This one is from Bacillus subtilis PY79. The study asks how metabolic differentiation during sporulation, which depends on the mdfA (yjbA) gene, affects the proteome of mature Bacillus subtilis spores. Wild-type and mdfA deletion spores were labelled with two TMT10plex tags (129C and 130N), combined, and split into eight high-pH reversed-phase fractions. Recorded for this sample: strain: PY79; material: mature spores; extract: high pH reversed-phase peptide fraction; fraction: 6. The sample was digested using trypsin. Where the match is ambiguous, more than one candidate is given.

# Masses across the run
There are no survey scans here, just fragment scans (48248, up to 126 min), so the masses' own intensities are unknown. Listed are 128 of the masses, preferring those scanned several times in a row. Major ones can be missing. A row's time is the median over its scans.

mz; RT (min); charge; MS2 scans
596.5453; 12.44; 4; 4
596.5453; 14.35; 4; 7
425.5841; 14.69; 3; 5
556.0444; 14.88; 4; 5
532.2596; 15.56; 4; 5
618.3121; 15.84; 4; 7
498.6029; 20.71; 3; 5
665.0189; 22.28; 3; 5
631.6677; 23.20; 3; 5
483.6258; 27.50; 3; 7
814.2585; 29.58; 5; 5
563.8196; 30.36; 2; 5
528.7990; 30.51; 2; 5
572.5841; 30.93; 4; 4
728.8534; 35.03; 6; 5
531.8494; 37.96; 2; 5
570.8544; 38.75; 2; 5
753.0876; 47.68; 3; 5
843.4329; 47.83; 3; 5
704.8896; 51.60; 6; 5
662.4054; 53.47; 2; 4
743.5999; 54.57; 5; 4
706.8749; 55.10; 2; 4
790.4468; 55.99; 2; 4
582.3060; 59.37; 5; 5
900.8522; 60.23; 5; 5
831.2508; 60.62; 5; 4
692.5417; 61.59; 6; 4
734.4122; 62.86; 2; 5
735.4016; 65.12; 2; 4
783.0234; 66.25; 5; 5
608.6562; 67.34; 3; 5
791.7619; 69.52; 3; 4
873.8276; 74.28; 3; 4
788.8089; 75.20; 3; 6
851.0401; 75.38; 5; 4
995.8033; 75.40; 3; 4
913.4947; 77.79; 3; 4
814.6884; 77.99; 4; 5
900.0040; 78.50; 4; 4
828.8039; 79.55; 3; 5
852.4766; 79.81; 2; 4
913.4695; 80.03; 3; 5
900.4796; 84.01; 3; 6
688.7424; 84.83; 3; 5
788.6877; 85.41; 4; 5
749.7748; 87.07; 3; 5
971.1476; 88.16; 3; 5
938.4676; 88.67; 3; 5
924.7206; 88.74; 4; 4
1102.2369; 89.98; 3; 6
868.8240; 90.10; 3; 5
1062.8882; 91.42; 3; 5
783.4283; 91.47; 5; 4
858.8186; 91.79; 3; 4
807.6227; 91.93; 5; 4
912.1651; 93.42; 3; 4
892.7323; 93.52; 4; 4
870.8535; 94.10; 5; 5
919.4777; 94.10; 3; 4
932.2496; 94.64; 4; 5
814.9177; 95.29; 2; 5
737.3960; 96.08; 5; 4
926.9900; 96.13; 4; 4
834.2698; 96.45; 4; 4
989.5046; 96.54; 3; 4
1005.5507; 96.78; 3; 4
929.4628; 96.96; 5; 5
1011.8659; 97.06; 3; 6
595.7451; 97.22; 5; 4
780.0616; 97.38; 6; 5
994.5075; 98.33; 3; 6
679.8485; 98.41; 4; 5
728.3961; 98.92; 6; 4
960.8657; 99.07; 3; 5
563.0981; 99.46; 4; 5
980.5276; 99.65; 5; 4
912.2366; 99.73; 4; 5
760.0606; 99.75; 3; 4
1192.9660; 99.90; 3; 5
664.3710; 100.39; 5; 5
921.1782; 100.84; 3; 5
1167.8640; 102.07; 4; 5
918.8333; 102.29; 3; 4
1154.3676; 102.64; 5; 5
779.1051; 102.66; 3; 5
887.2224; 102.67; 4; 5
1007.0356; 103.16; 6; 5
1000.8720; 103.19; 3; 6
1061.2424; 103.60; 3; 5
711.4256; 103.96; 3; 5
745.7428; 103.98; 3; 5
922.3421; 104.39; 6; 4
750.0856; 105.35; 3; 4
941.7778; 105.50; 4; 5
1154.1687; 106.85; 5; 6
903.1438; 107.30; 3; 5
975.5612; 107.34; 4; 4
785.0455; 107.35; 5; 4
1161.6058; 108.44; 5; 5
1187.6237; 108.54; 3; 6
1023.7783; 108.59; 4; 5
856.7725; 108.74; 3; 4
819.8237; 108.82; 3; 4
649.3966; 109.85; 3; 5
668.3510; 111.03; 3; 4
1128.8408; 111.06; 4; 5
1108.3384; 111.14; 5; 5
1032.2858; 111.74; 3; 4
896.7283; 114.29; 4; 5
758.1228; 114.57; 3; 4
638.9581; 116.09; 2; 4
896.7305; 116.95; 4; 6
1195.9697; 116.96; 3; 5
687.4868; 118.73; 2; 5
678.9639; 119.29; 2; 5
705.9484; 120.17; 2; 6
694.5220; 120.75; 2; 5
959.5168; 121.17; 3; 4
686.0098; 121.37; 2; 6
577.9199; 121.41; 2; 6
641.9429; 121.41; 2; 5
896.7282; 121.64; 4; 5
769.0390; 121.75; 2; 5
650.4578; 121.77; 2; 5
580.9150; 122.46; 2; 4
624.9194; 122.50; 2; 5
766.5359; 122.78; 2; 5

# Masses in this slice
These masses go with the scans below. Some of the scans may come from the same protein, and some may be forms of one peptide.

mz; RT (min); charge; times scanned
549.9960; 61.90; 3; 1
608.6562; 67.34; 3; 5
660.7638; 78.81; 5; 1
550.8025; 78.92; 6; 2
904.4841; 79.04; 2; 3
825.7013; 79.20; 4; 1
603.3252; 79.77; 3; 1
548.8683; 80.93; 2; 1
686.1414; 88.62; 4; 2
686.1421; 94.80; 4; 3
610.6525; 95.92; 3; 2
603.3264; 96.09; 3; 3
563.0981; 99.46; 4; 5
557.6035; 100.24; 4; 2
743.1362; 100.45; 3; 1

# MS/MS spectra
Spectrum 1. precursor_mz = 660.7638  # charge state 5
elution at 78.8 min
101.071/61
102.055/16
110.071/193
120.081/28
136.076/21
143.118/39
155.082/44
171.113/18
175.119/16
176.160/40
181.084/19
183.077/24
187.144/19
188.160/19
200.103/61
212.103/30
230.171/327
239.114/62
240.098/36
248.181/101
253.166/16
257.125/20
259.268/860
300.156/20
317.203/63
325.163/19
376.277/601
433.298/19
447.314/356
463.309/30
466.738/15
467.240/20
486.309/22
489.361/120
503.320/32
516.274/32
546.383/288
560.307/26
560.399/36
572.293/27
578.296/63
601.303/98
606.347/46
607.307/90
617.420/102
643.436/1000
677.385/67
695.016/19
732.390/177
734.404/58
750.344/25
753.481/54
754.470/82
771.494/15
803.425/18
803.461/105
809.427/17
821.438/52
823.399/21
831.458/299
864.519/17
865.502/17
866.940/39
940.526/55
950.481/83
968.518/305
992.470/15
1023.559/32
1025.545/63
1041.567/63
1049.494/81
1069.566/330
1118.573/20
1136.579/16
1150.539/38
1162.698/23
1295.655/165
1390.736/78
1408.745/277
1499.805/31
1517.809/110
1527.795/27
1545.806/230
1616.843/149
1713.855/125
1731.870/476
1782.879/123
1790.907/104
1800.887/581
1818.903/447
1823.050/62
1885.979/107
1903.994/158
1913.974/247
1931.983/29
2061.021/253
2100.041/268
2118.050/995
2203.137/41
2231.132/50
Fragment matches:
ion	m/z
y1+ +K[+229.1629]	376.277
y2+ +I	489.361
y3+ +G	546.383
y4+ +P	643.436
y5+ +Q	771.494
b1+ +[+229.1629]-S	317.203
b6+	732.390
b7+ +V	831.458
b8+ +H	968.518
b9+ +T	1069.566
b11+ +PE	1295.655
b12+ +L	1408.745
b13+ +H	1545.806
b14+ +A	1616.843
b15+ +D	1731.870
b16+ +S	1818.903
b17+ +L	1931.983
b18+ +E	2061.021
b19+ +G	2118.050
b20+ +L	2231.132
y5-NH3+	754.470
b12-H2O+	1390.736
b13-H2O+	1527.795
b15-H2O+	1713.855
b16-H2O+	1800.887
b17-H2O+	1913.974
b19-H2O+	2100.041
a7+	803.461
a8+	940.526
a9+	1041.567
a13+	1517.809
a16+	1790.907
a17+	1903.994
a20+	2203.137
internal-GL-CO	143.118
internal-PG	155.082
internal-GL	171.113
internal-AQ	200.103
internal-HT	239.114
internal-QQ	257.125
internal-LEG	300.156
Q immonium	101.071
E immonium	102.055
H immonium	110.071
F immonium	120.081
whole tag	230.171
Top candidate: [+229.1629]-SPFGGGVHTPELHADSLEGLVAQQPGIK[+229.1629] (0.99)
From: Pyruvate dehydrogenase E1 component subunit beta (pdhB, P21882)

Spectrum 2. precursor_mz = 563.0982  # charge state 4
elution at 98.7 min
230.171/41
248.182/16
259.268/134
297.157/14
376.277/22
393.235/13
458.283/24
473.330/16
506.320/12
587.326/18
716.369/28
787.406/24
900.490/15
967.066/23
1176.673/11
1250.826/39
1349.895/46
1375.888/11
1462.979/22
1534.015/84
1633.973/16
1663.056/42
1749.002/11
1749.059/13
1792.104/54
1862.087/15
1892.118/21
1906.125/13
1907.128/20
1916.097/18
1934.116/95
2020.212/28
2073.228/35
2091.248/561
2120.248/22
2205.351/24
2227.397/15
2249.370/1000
Fragment matches: none made
Top candidate: no peptide assigned

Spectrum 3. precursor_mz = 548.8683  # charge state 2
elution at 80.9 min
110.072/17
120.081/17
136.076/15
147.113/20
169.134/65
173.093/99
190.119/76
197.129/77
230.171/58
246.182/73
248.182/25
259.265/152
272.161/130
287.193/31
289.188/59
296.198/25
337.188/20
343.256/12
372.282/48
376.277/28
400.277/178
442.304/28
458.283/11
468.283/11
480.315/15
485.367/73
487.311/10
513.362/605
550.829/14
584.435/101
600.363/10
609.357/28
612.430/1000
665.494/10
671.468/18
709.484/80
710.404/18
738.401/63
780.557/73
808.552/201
Fragment matches: none made
Top candidate: unassigned

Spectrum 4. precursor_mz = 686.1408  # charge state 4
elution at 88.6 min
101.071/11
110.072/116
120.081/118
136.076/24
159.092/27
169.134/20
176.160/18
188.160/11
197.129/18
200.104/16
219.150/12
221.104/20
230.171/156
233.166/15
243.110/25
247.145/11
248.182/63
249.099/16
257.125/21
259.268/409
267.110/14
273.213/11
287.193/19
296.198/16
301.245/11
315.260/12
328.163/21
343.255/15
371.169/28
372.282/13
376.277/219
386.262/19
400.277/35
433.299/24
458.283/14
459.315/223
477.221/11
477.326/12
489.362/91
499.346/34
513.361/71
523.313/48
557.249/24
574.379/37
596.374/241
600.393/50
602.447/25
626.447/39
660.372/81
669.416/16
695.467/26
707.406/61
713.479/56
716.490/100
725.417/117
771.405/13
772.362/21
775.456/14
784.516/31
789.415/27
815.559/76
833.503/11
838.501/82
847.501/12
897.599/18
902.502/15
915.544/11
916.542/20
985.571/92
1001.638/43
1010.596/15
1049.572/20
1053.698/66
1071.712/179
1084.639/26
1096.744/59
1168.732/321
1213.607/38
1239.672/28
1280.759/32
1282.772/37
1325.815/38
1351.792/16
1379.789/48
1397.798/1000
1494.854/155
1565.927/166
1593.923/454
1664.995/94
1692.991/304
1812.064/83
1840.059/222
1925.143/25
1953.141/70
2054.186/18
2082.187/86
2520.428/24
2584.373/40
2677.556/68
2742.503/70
Fragment matches:
ion	m/z
y1+ +K[+229.1629]	376.277
y2+ +M[+15.9949]	523.313
y3+ +H	660.372
y4+ +E	789.415
y5+ +L	902.502
y6+ +F	1049.572
b1+ +[+229.1629]-G	287.193
b2+ +L	400.277
b3+ +L	513.361
b4+ +I	626.447
b5+ +S	713.479
b6+ +A	784.516
b7+ +I	897.599
b8+ +R	1053.698
b9+ +D	1168.732
b10+ +N	1282.772
b11+ +D	1397.798
b12+ +P	1494.854
b13+ +V	1593.923
b14+ +V	1692.991
b15+ +F	1840.059
b16+ +L	1953.141
b17+ +E	2082.187
y2-CH4SO+	459.315
y3-CH4SO+	596.374
y4-CH4SO+	725.417
y4-H2O+	771.405
y5-CH4SO+	838.501
y6-CH4SO+	985.571
y7-CH4SO+	1084.639
y9-CH4SO+	1280.759
b5-H2O+	695.467
b11-H2O+	1379.789
a2+	372.282
a13+	1565.927
a14+	1664.995
a15+	1812.064
a16+	1925.143
a17+	2054.186
internal-PV-CO	169.134
internal-PV	197.129
internal-VF-CO	219.150
internal-VF	247.145
internal-EH-H2O	249.099
internal-EH	267.110
internal-PVV	296.198
H immonium	110.072
F immonium	120.081
whole tag	230.171
Top candidate: [+229.1629]-GLLISAIRDNDPVVFLEHM[+15.9949]K[+229.1629] (0.99)
From: Pyruvate dehydrogenase E1 component subunit beta (pdhB, P21882)

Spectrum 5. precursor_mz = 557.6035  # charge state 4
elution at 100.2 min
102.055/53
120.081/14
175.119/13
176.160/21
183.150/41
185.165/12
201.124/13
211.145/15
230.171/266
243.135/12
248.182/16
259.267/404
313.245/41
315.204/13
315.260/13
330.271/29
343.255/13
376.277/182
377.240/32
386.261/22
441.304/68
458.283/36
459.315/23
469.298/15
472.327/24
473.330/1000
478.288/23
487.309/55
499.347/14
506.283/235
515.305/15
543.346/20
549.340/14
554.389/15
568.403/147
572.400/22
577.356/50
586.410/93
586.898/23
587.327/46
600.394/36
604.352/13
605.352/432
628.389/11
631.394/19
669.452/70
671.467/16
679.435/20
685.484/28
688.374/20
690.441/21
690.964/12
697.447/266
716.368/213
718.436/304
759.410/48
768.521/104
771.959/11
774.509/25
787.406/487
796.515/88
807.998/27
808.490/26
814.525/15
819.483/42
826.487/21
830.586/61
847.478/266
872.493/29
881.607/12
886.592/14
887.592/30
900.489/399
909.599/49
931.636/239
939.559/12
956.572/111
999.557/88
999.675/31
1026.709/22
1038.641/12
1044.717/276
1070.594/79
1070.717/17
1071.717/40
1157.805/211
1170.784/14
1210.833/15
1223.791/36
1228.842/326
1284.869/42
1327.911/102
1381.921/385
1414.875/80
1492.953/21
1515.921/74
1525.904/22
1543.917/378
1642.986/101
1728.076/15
Fragment matches:
ion	m/z
y1+ +K[+229.1629]	376.277
y2+ +P	473.330
y3+ +K[+229.1629]	830.586
y4+ +T	931.636
y5+ +L	1044.717
y6+ +I	1157.805
y7+ +A	1228.842
y8+ +V	1327.911
b1+ +[+229.1629]-L	343.255
b2+ +D	458.283
b3+ +E	587.327
b4+ +E	716.368
b5+ +A	787.406
b6+ +L	900.489
b7+ +V	999.557
b8+ +A	1070.594
y5-H2O+	1026.709
y7-H2O+	1210.833
a1+	315.260
a4+	688.374
a5+	759.410
a6+	872.493
internal-TK[+229.1629]-H2O	441.304
internal-TK[+229.1629]	459.315
internal-LTK[+229.1629]-H2O	554.389
internal-LTK[+229.1629]	572.400
internal-LTK[+229.1629]P	669.452
internal-ILTK[+229.1629]	685.484
E immonium	102.055
whole tag	230.171
Top candidate: [+229.1629]-LDEEALVAILTK[+229.1629]PK[+229.1629] (0.99)
From: ATP-dependent Clp protease ATP-binding subunit ClpX (clpX, P50866)

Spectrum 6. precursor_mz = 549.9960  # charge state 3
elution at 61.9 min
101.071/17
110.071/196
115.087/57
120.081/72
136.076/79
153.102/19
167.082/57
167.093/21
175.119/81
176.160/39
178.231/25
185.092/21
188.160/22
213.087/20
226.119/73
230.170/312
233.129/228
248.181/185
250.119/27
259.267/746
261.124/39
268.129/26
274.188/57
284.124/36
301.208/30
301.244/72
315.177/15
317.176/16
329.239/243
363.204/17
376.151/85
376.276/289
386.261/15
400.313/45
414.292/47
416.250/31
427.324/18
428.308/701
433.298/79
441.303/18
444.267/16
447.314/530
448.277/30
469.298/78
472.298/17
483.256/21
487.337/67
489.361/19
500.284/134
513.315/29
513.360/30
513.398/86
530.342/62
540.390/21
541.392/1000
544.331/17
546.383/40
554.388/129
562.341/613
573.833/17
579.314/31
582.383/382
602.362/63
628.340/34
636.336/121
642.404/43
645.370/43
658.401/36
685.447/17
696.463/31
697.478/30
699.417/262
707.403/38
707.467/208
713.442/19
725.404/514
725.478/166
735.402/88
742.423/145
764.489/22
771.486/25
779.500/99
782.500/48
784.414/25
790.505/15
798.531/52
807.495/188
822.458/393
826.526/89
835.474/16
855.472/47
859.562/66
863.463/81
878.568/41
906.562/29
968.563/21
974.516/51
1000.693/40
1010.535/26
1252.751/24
Fragment matches:
ion	m/z
y1+ +K[+229.1629]	376.276
y2+ +A	447.314
y3+ +D	562.341
y4+ +Y	725.404
y4++	363.204
y5+ +P	822.458
y7+ +ST	1010.535
b1+ +[+229.1629]-V	329.239
b2+ +V	428.308
b3+ +I	541.392
b5+ +PS	725.478
b6+ +T	826.526
y3-H2O+	544.331
b5-H2O+	707.467
a1+	301.244
a2+	400.313
a3+	513.398
a5+	697.478
a6+	798.531
internal-PS-H2O	167.082
internal-PS	185.092
internal-PY-CO	233.129
internal-PY	261.124
internal-PYD	376.151
Y immonium	136.076
whole tag	230.170
Top candidate: [+229.1629]-VVIPSTPYDAK[+229.1629] (0.99)
From: Pyruvate dehydrogenase E1 component subunit beta (pdhB, P21882)

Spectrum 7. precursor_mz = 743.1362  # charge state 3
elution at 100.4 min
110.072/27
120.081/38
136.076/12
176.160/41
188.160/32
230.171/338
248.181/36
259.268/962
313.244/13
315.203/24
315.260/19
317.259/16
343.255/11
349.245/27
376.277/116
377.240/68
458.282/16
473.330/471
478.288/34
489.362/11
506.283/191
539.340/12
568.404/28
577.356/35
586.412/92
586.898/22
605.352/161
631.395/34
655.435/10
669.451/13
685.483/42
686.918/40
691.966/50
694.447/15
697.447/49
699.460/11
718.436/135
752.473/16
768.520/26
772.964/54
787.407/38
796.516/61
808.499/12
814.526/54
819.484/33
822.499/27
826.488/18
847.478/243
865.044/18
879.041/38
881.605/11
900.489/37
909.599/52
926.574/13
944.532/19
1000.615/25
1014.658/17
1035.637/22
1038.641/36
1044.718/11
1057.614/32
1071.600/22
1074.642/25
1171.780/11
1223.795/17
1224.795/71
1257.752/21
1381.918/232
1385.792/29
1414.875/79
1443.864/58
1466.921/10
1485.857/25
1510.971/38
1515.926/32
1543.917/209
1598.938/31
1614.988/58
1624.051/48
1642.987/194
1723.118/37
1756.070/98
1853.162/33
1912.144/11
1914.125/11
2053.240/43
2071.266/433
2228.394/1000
The same neutral mass as scan 5, at another charge and at about the same time. Shared peaks include that scan's b1+, b2+, b5+, b6+, y1+, y2+ and y5+.
Fragment matches:
ion	m/z
y1+ +K[+229.1629]	376.277
y2+ +P	473.330
y5+ +LTK[+229.1629]	1044.718
b1+ +[+229.1629]-L	343.255
b2+ +D	458.282
b5+ +EEA	787.407
b6+ +L	900.489
b13++	926.574
y11-NH3+	1624.051
a1+	315.260
whole tag	230.171
Top candidate: [+229.1629]-LDEEALVAILTK[+229.1629]PK[+229.1629] (0.90)
From: ATP-dependent Clp protease ATP-binding subunit ClpX (clpX, P50866)
Probably co-isolated: [+229.1629]-FEVLEPLK[+229.1629]EVLPK[+229.1629], 3+, precursor 743.47. Ions: b2+ 506.283, y3+ 586.412, b3+ 605.352, y4+ 685.483, b4+ 718.436, y5+ 814.526, b5+ 847.478, b6+ 944.532, b7+ 1057.614, y6+ 1171.780, y8+ 1381.918, b8+ 1414.875, y9+ 1510.971, b9+ 1543.917, b10+ 1642.987, y11+ 1723.118, b11+ 1756.070

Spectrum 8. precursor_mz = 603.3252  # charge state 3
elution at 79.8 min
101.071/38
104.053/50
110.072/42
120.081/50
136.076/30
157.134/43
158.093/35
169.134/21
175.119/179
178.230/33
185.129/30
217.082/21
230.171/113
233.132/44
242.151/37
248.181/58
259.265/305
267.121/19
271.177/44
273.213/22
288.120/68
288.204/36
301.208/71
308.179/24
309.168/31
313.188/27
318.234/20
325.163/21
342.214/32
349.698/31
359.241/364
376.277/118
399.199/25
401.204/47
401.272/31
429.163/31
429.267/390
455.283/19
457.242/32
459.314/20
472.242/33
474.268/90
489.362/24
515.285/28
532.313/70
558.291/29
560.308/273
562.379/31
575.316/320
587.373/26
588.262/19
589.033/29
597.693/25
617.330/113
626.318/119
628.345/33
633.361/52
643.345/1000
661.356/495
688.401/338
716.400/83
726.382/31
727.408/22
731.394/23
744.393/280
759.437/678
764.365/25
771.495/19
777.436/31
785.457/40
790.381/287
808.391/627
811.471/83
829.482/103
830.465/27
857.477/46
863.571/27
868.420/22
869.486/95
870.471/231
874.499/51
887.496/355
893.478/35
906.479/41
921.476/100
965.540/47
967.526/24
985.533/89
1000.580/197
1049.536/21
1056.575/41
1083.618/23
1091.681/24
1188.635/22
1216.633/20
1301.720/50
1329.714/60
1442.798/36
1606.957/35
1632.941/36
Fragment matches:
ion	m/z
y1+ +R	175.119
y2+ +L	288.204
y3+ +A	359.241
y4+ +D	474.268
y5+ +T	575.316
y6+ +I	688.401
y7+ +A	759.437
y8+ +Q	887.496
y9+ +I	1000.580
b1+ +[+229.1629]-A	301.208
b2+ +Q	429.267
b3+ +M	560.308
b4+ +T	661.356
b5+ +M[+15.9949]	808.391
b6+ +I	921.476
b7+ +Q	1049.536
y1-NH3+	158.093
y2-NH3+	271.177
y3-NH3+	342.214
y4-NH3+	457.242
y5-NH3+	558.291
y8-H2O+	869.486
y8-NH3+	870.471
y10-CH4SO+	1083.618
b4-H2O+	643.345
b5-CH4SO+	744.393
b5-H2O+	790.381
b6-CH4SO+	857.477
b7-CH4SO+	985.533
b8-CH4SO+	1056.575
b9-NH3+	1216.633
a1+	273.213
a2+	401.272
a3+	532.313
a4+	633.361
a6+	893.478
internal-AI-CO	157.134
internal-AI	185.129
internal-TD	217.082
internal-IQ	242.151
internal-TDA	288.120
internal-IQA	313.188
internal-AITD	401.204
Q immonium	101.071
M immonium	104.053
whole tag	230.171
Top candidate: [+229.1629]-AQMTM[+15.9949]IQAITDALR (0.99)
From: Pyruvate dehydrogenase E1 component subunit beta (pdhB, P21882)

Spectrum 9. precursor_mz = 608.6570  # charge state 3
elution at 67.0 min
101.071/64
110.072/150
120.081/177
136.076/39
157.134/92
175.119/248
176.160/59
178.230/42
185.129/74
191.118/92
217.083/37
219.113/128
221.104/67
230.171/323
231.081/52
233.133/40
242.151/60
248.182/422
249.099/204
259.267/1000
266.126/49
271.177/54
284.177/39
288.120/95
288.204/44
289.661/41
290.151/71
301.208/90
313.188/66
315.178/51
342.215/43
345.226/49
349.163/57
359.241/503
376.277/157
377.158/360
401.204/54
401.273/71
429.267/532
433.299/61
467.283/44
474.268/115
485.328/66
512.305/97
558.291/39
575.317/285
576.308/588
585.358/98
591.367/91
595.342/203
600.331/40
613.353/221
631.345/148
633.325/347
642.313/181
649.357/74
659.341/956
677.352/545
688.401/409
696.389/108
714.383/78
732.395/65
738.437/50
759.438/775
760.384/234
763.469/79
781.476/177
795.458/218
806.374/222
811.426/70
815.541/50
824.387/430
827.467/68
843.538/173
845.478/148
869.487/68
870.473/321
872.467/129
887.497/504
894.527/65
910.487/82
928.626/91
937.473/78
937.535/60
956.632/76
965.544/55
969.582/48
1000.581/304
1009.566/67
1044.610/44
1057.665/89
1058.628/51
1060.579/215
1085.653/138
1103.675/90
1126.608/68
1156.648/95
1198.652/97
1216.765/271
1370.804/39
Relative to scan 8, the neutral mass is about 16.00 Da heavier. Recurring here: that scan's y2+, y3+, y4+, y5+, y6+, y7+, y8+ and y9+. Shifted by that mass: that scan's b3+ to 576.308, b4+ to 677.352, b5+ to 824.387, b6+ to 937.473.
Fragment matches:
ion	m/z
y1+ +R	175.119
y2+ +L	288.204
y3+ +A	359.241
y4+ +D	474.268
y5+ +T	575.317
y6+ +I	688.401
y7+ +A	759.438
y8+ +Q	887.497
y9+ +I	1000.581
b1+ +[+229.1629]-A	301.208
b2+ +Q	429.267
b3+ +M[+15.9949]	576.308
b4+ +T	677.352
b5+ +M[+15.9949]	824.387
b6+ +I	937.473
y2-NH3+	271.177
y3-NH3+	342.215
y8-H2O+	869.487
y8-NH3+	870.473
b3-CH4SO+	512.305
b3-H2O+	558.291
b4-CH4SO+	613.353
b4-H2O+	659.341
b5-CH4SO+	760.384
b5-H2O+	806.374
a2+	401.273
a4+	649.357
internal-AI-CO	157.134
internal-AI	185.129
internal-TD	217.083
internal-IQ	242.151
internal-TDA	288.120
internal-IQA	313.188
internal-AITD	401.204
Q immonium	101.071
whole tag	230.171
Top candidate: [+229.1629]-AQM[+15.9949]TM[+15.9949]IQAITDALR (0.99)
From: Pyruvate dehydrogenase E1 component subunit beta (pdhB, P21882)

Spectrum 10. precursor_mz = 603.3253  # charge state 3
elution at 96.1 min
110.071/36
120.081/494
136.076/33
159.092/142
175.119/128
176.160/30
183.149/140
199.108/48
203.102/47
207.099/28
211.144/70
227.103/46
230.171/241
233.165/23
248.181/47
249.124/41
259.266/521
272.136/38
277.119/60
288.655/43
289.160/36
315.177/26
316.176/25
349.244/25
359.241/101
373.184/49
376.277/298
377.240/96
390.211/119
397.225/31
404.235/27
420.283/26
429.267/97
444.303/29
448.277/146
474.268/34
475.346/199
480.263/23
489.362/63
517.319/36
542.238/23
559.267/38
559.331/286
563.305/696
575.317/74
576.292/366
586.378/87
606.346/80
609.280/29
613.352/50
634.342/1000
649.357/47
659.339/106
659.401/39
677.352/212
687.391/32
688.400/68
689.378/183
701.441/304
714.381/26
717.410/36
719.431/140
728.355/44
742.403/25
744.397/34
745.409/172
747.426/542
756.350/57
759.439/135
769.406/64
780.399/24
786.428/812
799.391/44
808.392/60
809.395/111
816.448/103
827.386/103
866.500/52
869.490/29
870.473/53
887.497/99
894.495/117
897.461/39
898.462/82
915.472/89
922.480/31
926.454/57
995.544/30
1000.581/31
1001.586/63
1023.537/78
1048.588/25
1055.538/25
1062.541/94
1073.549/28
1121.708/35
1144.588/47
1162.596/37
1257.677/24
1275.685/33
Same precursor as scan 8, but 16 min later. A modification may sit on another residue here, which would move the fragments between the two sites. Shared peaks include that scan's y1+, y3+, y4+, y5+, y6+, y7+, y8+ and y9+.
Fragment matches:
ion	m/z
y1+ +R	175.119
y3+ +AL	359.241
y4+ +D	474.268
y5+ +T	575.317
y6+ +I	688.400
y7+ +A	759.439
y8+ +Q	887.497
y9+ +I	1000.581
b2+ +[+229.1629]-AQ	429.267
b4+ +M[+15.9949]T	677.352
b5+ +M	808.392
y8-H2O+	869.490
y8-NH3+	870.473
b4-CH4SO+	613.352
b4-H2O+	659.339
b5-CH4SO+	744.397
a4+	649.357
a5+	780.399
whole tag	230.171
Top candidate: [+229.1629]-AQM[+15.9949]TMIQAITDALR (0.90)
From: Pyruvate dehydrogenase E1 component subunit beta (pdhB, P21882)

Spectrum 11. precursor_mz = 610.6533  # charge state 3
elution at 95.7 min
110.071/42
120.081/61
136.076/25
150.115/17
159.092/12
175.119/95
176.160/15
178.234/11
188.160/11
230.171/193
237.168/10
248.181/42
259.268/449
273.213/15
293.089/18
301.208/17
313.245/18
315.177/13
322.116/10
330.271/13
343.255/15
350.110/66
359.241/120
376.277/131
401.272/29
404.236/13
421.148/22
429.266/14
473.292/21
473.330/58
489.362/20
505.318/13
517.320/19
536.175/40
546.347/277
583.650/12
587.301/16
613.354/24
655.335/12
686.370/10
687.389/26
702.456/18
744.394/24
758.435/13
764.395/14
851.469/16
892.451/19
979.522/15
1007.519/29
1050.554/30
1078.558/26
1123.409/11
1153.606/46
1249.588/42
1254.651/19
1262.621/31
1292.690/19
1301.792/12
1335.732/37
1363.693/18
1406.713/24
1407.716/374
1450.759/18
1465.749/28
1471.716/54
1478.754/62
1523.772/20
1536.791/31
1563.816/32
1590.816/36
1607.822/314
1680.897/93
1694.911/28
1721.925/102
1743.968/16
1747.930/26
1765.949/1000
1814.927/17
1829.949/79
Fragment matches:
ion	m/z
y1+ +R	175.119
y3+ +AL	359.241
y10+	1153.606
y11+ +T	1254.651
b1+ +[+229.1629]-A	301.208
b2+ +Q	429.266
b11+	1471.716
y7-NH3+	764.395
y8-NH3+	892.451
y13-CH4SO+	1465.749
b4-CH4SO+	613.354
b5-CH4SO+	744.394
b11-CH4SO+	1407.716
b12-CH4SO+	1478.754
a1+	273.213
a2+	401.272
precursor+	1829.949
whole tag	230.171
Top candidate: [+229.1629]-AQM[+15.9949]TMIQAITDALR + a sodium ion in place of a proton (+21.982 Da) (site open) (0.40); or something else (0.60)
From: Pyruvate dehydrogenase E1 component subunit beta (pdhB, P21882), if the peptide is right

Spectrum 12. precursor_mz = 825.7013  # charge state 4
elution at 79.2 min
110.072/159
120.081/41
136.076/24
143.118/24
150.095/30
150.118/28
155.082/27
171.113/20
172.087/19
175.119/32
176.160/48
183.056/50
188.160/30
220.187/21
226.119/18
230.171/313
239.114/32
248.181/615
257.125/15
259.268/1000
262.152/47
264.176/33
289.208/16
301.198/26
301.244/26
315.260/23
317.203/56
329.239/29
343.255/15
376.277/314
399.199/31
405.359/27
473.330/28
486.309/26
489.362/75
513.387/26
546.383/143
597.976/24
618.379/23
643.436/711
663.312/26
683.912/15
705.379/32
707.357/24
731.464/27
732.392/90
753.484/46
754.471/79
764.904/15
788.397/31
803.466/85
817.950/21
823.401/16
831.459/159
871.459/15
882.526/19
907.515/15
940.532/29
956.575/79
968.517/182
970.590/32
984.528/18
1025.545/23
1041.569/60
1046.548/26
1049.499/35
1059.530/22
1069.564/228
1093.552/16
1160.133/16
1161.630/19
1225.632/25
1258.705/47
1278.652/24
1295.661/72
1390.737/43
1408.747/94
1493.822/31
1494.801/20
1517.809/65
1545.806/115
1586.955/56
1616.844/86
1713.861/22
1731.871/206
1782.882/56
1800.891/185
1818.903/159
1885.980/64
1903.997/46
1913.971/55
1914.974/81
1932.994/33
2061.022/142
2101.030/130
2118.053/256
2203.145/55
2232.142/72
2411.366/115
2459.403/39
Same neutral mass as scan 1, at another charge and at about the same time. Recurring here: scan 1's b15+, b16+, b18+, b19+, y1+, y2+, y3+ and y4+.
Fragment matches:
ion	m/z
y1+ +K[+229.1629]	376.277
y2+ +I	489.362
y3+ +G	546.383
y4+ +P	643.436
y7+ +AQQ	970.590
b1+ +[+229.1629]-S	317.203
b6+	732.392
b7+ +V	831.459
b8+ +H	968.517
b9+ +T	1069.564
b11+ +PE	1295.661
b12+ +L	1408.747
b13+ +H	1545.806
b14+ +A	1616.844
b15+ +D	1731.871
b16+ +S	1818.903
b18+ +LE	2061.022
b19+ +G	2118.053
b19++	1059.530
y5-NH3+	754.471
y6-NH3+	882.526
b12-H2O+	1390.737
b15-H2O+	1713.861
b16-H2O+	1800.891
b17-H2O+	1913.971
a1+	289.208
a7+	803.466
a9+	1041.569
a13+	1517.809
internal-GL-CO	143.118
internal-PG	155.082
internal-GL	171.113
internal-QP	226.119
internal-HT	239.114
internal-QQ	257.125
internal-PELHAD	663.312
H immonium	110.072
F immonium	120.081
whole tag	230.171
b17-H2O+ isotope	1914.974
Top candidate: [+229.1629]-SPFGGGVHTPELHADSLEGLVAQQPGIK[+229.1629] (0.99)
From: Pyruvate dehydrogenase E1 component subunit beta (pdhB, P21882)

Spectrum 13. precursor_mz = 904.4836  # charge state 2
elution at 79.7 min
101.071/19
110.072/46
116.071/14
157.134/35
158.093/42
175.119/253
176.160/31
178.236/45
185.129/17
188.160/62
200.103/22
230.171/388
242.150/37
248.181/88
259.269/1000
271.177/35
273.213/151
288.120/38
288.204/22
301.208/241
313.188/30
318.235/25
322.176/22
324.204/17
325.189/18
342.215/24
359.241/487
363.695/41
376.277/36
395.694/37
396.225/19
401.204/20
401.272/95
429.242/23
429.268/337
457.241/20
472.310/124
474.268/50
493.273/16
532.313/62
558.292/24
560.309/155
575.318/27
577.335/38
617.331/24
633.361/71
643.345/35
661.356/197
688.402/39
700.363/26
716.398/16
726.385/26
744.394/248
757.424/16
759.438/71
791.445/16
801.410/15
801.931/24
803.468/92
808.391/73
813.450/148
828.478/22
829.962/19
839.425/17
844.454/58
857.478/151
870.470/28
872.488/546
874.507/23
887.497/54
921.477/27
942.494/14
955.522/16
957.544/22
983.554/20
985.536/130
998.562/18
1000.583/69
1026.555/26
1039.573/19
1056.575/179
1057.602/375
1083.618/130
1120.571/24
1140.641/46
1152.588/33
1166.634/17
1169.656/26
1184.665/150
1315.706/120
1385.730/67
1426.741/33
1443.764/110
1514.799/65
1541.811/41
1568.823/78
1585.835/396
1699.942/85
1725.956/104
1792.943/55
Same neutral mass as scan 8, in a different charge state and at about the same time. The peaks in common include scan 8's y2+, y3+, y4+, y5+, y6+, y7+, y8+ and y9+.
Fragment matches:
ion	m/z
y1+ +R	175.119
y2+ +L	288.204
y3+ +A	359.241
y4+ +D	474.268
y5+ +T	575.318
y6+ +I	688.402
y7+ +A	759.438
y8+ +Q	887.497
y9+ +I	1000.583
b1+ +[+229.1629]-A	301.208
b2+ +Q	429.268
b3+ +M	560.309
b4+ +T	661.356
b5+ +M[+15.9949]	808.391
b6+ +I	921.477
b8+ +QA	1120.571
y1-NH3+	158.093
y2-NH3+	271.177
y3-NH3+	342.215
y4-NH3+	457.241
y5-NH3+	558.292
y8-NH3+	870.470
y9-NH3+	983.554
y10-CH4SO+	1083.618
y11-CH4SO+	1184.665
y12-CH4SO+	1315.706
y13-CH4SO+	1443.764
b4-H2O+	643.345
b5-CH4SO+	744.394
b6-CH4SO+	857.478
b7-CH4SO+	985.536
b8-CH4SO+	1056.575
b9-CH4SO+	1169.656
b11-CH4SO+	1385.730
a1+	273.213
a2+	401.272
a3+	532.313
a4+	633.361
precursor-CH4SO++	872.488
internal-TDA	288.120
internal-IQA	313.188
internal-AITD	401.204
Q immonium	101.071
whole tag	230.171
Top candidate: [+229.1629]-AQMTM[+15.9949]IQAITDALR (0.99)
From: Pyruvate dehydrogenase E1 component subunit beta (pdhB, P21882)

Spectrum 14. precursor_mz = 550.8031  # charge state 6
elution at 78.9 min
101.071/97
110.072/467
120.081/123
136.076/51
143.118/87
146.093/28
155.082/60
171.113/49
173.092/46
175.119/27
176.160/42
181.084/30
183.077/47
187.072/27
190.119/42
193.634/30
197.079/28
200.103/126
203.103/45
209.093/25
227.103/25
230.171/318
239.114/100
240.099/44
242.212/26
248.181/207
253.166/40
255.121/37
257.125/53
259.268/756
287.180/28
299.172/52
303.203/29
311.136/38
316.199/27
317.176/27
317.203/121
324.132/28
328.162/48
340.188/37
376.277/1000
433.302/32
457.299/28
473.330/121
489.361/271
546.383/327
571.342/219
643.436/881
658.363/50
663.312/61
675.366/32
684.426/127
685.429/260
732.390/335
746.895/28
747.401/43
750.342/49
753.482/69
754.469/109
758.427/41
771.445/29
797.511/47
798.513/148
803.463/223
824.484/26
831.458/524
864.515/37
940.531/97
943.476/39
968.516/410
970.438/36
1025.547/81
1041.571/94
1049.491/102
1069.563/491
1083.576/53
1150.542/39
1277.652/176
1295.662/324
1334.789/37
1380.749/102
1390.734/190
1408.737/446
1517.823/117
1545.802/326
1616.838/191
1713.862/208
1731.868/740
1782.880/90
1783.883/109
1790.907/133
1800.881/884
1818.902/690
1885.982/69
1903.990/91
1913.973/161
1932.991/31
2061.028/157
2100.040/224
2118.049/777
The same neutral mass as scan 12, in a different charge state and at about the same time. The peaks in common include that scan's b15+, b16+, b18+, b19+, y1+, y2+, y3+ and y4+.
Fragment matches:
ion	m/z
y1+ +K[+229.1629]	376.277
y2+ +I	489.361
y3+ +G	546.383
y4+ +P	643.436
b1+ +[+229.1629]-S	317.203
b5+	675.366
b6+ +G	732.390
b7+ +V	831.458
b8+ +H	968.516
b9+ +T	1069.563
b11+ +PE	1295.662
b12+ +L	1408.737
b13+ +H	1545.802
b14+ +A	1616.838
b15+ +D	1731.868
b16+ +S	1818.902
b18+ +LE	2061.028
b19+ +G	2118.049
y5-NH3+	754.469
b11-H2O+	1277.652
b12-H2O+	1390.734
b15-H2O+	1713.862
b16-H2O+	1800.881
b17-H2O+	1913.973
b19-H2O+	2100.040
a7+	803.463
a9+	1041.571
a12+	1380.749
a16+	1790.907
internal-GL-CO	143.118
internal-PG	155.082
internal-GL	171.113
internal-AD	187.072
internal-AQ	200.103
internal-PE-H2O	209.093
internal-PE	227.103
internal-HT	239.114
internal-QQ	257.125
internal-VAQ	299.172
internal-HAD	324.132
internal-AQQ	328.162
internal-PEL	340.188
internal-PELHAD	663.312
Q immonium	101.071
H immonium	110.072
F immonium	120.081
whole tag	230.171
Top candidate: [+229.1629]-SPFGGGVHTPELHADSLEGLVAQQPGIK[+229.1629] (0.99)
From: Pyruvate dehydrogenase E1 component subunit beta (pdhB, P21882)

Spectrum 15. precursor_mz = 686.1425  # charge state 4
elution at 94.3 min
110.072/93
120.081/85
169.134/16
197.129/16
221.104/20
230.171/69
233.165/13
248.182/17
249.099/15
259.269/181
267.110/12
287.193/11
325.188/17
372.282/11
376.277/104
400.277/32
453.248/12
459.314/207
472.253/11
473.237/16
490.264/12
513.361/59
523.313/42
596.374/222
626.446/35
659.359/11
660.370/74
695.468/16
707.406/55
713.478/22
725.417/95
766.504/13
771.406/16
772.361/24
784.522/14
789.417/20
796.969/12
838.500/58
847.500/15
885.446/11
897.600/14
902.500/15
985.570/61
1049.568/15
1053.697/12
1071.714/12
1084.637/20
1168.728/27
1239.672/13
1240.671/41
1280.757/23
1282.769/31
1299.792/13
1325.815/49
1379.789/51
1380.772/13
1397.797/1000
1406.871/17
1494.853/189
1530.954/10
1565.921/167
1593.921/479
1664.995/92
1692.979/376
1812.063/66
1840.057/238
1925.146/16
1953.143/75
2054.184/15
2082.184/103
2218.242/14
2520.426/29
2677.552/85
The same precursor as scan 4, but 6 min later. The peaks in common include scan 4's b16+, b17+, y1+, y2+, y3+, y4+, y5+ and y6+.
Fragment matches:
ion	m/z
y1+ +K[+229.1629]	376.277
y2+ +M[+15.9949]	523.313
y3+ +H	660.370
y4+ +E	789.417
y5+ +L	902.500
y6+ +F	1049.568
b1+ +[+229.1629]-G	287.193
b2+ +L	400.277
b3+ +L	513.361
b4+ +I	626.446
b5+ +S	713.478
b6+ +A	784.522
b7+ +I	897.600
b8+ +R	1053.697
b9+ +D	1168.728
b10+ +N	1282.769
b11+ +D	1397.797
b12+ +P	1494.853
b13+ +V	1593.921
b14+ +V	1692.979
b15+ +F	1840.057
b16+ +L	1953.143
b17+ +E	2082.184
y2-CH4SO+	459.314
y3-CH4SO+	596.374
y4-CH4SO+	725.417
y4-H2O+	771.406
y5-CH4SO+	838.500
y6-CH4SO+	985.570
y7-CH4SO+	1084.637
y9-CH4SO+	1280.757
b5-H2O+	695.468
b6-H2O+	766.504
b11-H2O+	1379.789
b11-NH3+	1380.772
a2+	372.282
a13+	1565.921
a14+	1664.995
a15+	1812.063
a16+	1925.146
a17+	2054.184
internal-PV-CO	169.134
internal-PV	197.129
internal-EH-H2O	249.099
internal-EH	267.110
H immonium	110.072
F immonium	120.081
whole tag	230.171
Top candidate: [+229.1629]-GLLISAIRDNDPVVFLEHM[+15.9949]K[+229.1629] (0.99)
From: Pyruvate dehydrogenase E1 component subunit beta (pdhB, P21882)

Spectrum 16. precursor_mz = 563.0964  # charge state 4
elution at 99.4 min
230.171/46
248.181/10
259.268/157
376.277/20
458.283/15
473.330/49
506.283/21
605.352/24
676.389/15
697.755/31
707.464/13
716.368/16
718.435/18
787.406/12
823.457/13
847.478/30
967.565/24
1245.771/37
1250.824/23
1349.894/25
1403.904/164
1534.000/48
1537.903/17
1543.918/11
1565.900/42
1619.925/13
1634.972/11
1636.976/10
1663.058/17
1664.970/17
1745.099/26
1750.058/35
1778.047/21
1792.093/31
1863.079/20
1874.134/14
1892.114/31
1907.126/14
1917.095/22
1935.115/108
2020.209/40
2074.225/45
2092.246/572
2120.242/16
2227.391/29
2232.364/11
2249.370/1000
Fragment matches: none made
Top candidate: unidentified

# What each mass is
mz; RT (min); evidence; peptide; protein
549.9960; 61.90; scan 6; [+229.1629]-VVIPSTPYDAK[+229.1629]; pdhB
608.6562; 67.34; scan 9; [+229.1629]-AQM[+15.9949]TM[+15.9949]IQAITDALR; pdhB
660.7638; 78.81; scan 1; [+229.1629]-SPFGGGVHTPELHADSLEGLVAQQPGIK[+229.1629]; pdhB
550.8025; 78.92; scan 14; [+229.1629]-SPFGGGVHTPELHADSLEGLVAQQPGIK[+229.1629]; pdhB
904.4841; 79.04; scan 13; [+229.1629]-AQMTM[+15.9949]IQAITDALR; pdhB
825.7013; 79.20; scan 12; [+229.1629]-SPFGGGVHTPELHADSLEGLVAQQPGIK[+229.1629]; pdhB
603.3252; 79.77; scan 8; [+229.1629]-AQMTM[+15.9949]IQAITDALR; pdhB
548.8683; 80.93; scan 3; no label; -
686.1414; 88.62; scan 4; [+229.1629]-GLLISAIRDNDPVVFLEHM[+15.9949]K[+229.1629]; pdhB
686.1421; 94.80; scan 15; [+229.1629]-GLLISAIRDNDPVVFLEHM[+15.9949]K[+229.1629]; pdhB
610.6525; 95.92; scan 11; [+229.1629]-AQM[+15.9949]TMIQAITDALR and a sodium ion in place of a proton (+21.982 Da), position not fixed by the fragments (only a guess); pdhB, if the peptide is right
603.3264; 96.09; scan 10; [+229.1629]-AQM[+15.9949]TMIQAITDALR; pdhB
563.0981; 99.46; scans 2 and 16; no label; -
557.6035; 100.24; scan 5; [+229.1629]-LDEEALVAILTK[+229.1629]PK[+229.1629]; clpX
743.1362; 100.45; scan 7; [+229.1629]-LDEEALVAILTK[+229.1629]PK[+229.1629]; clpX

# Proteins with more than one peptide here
- Scans 1, 4, 6, 8, 9, 10, 12, 13, 14 and 15: 4 peptides of Pyruvate dehydrogenase E1 component subunit beta (pdhB, P21882). These scans cover residues 2-15 and 117-175 of its 325 residues. Scan 11 may belong here too.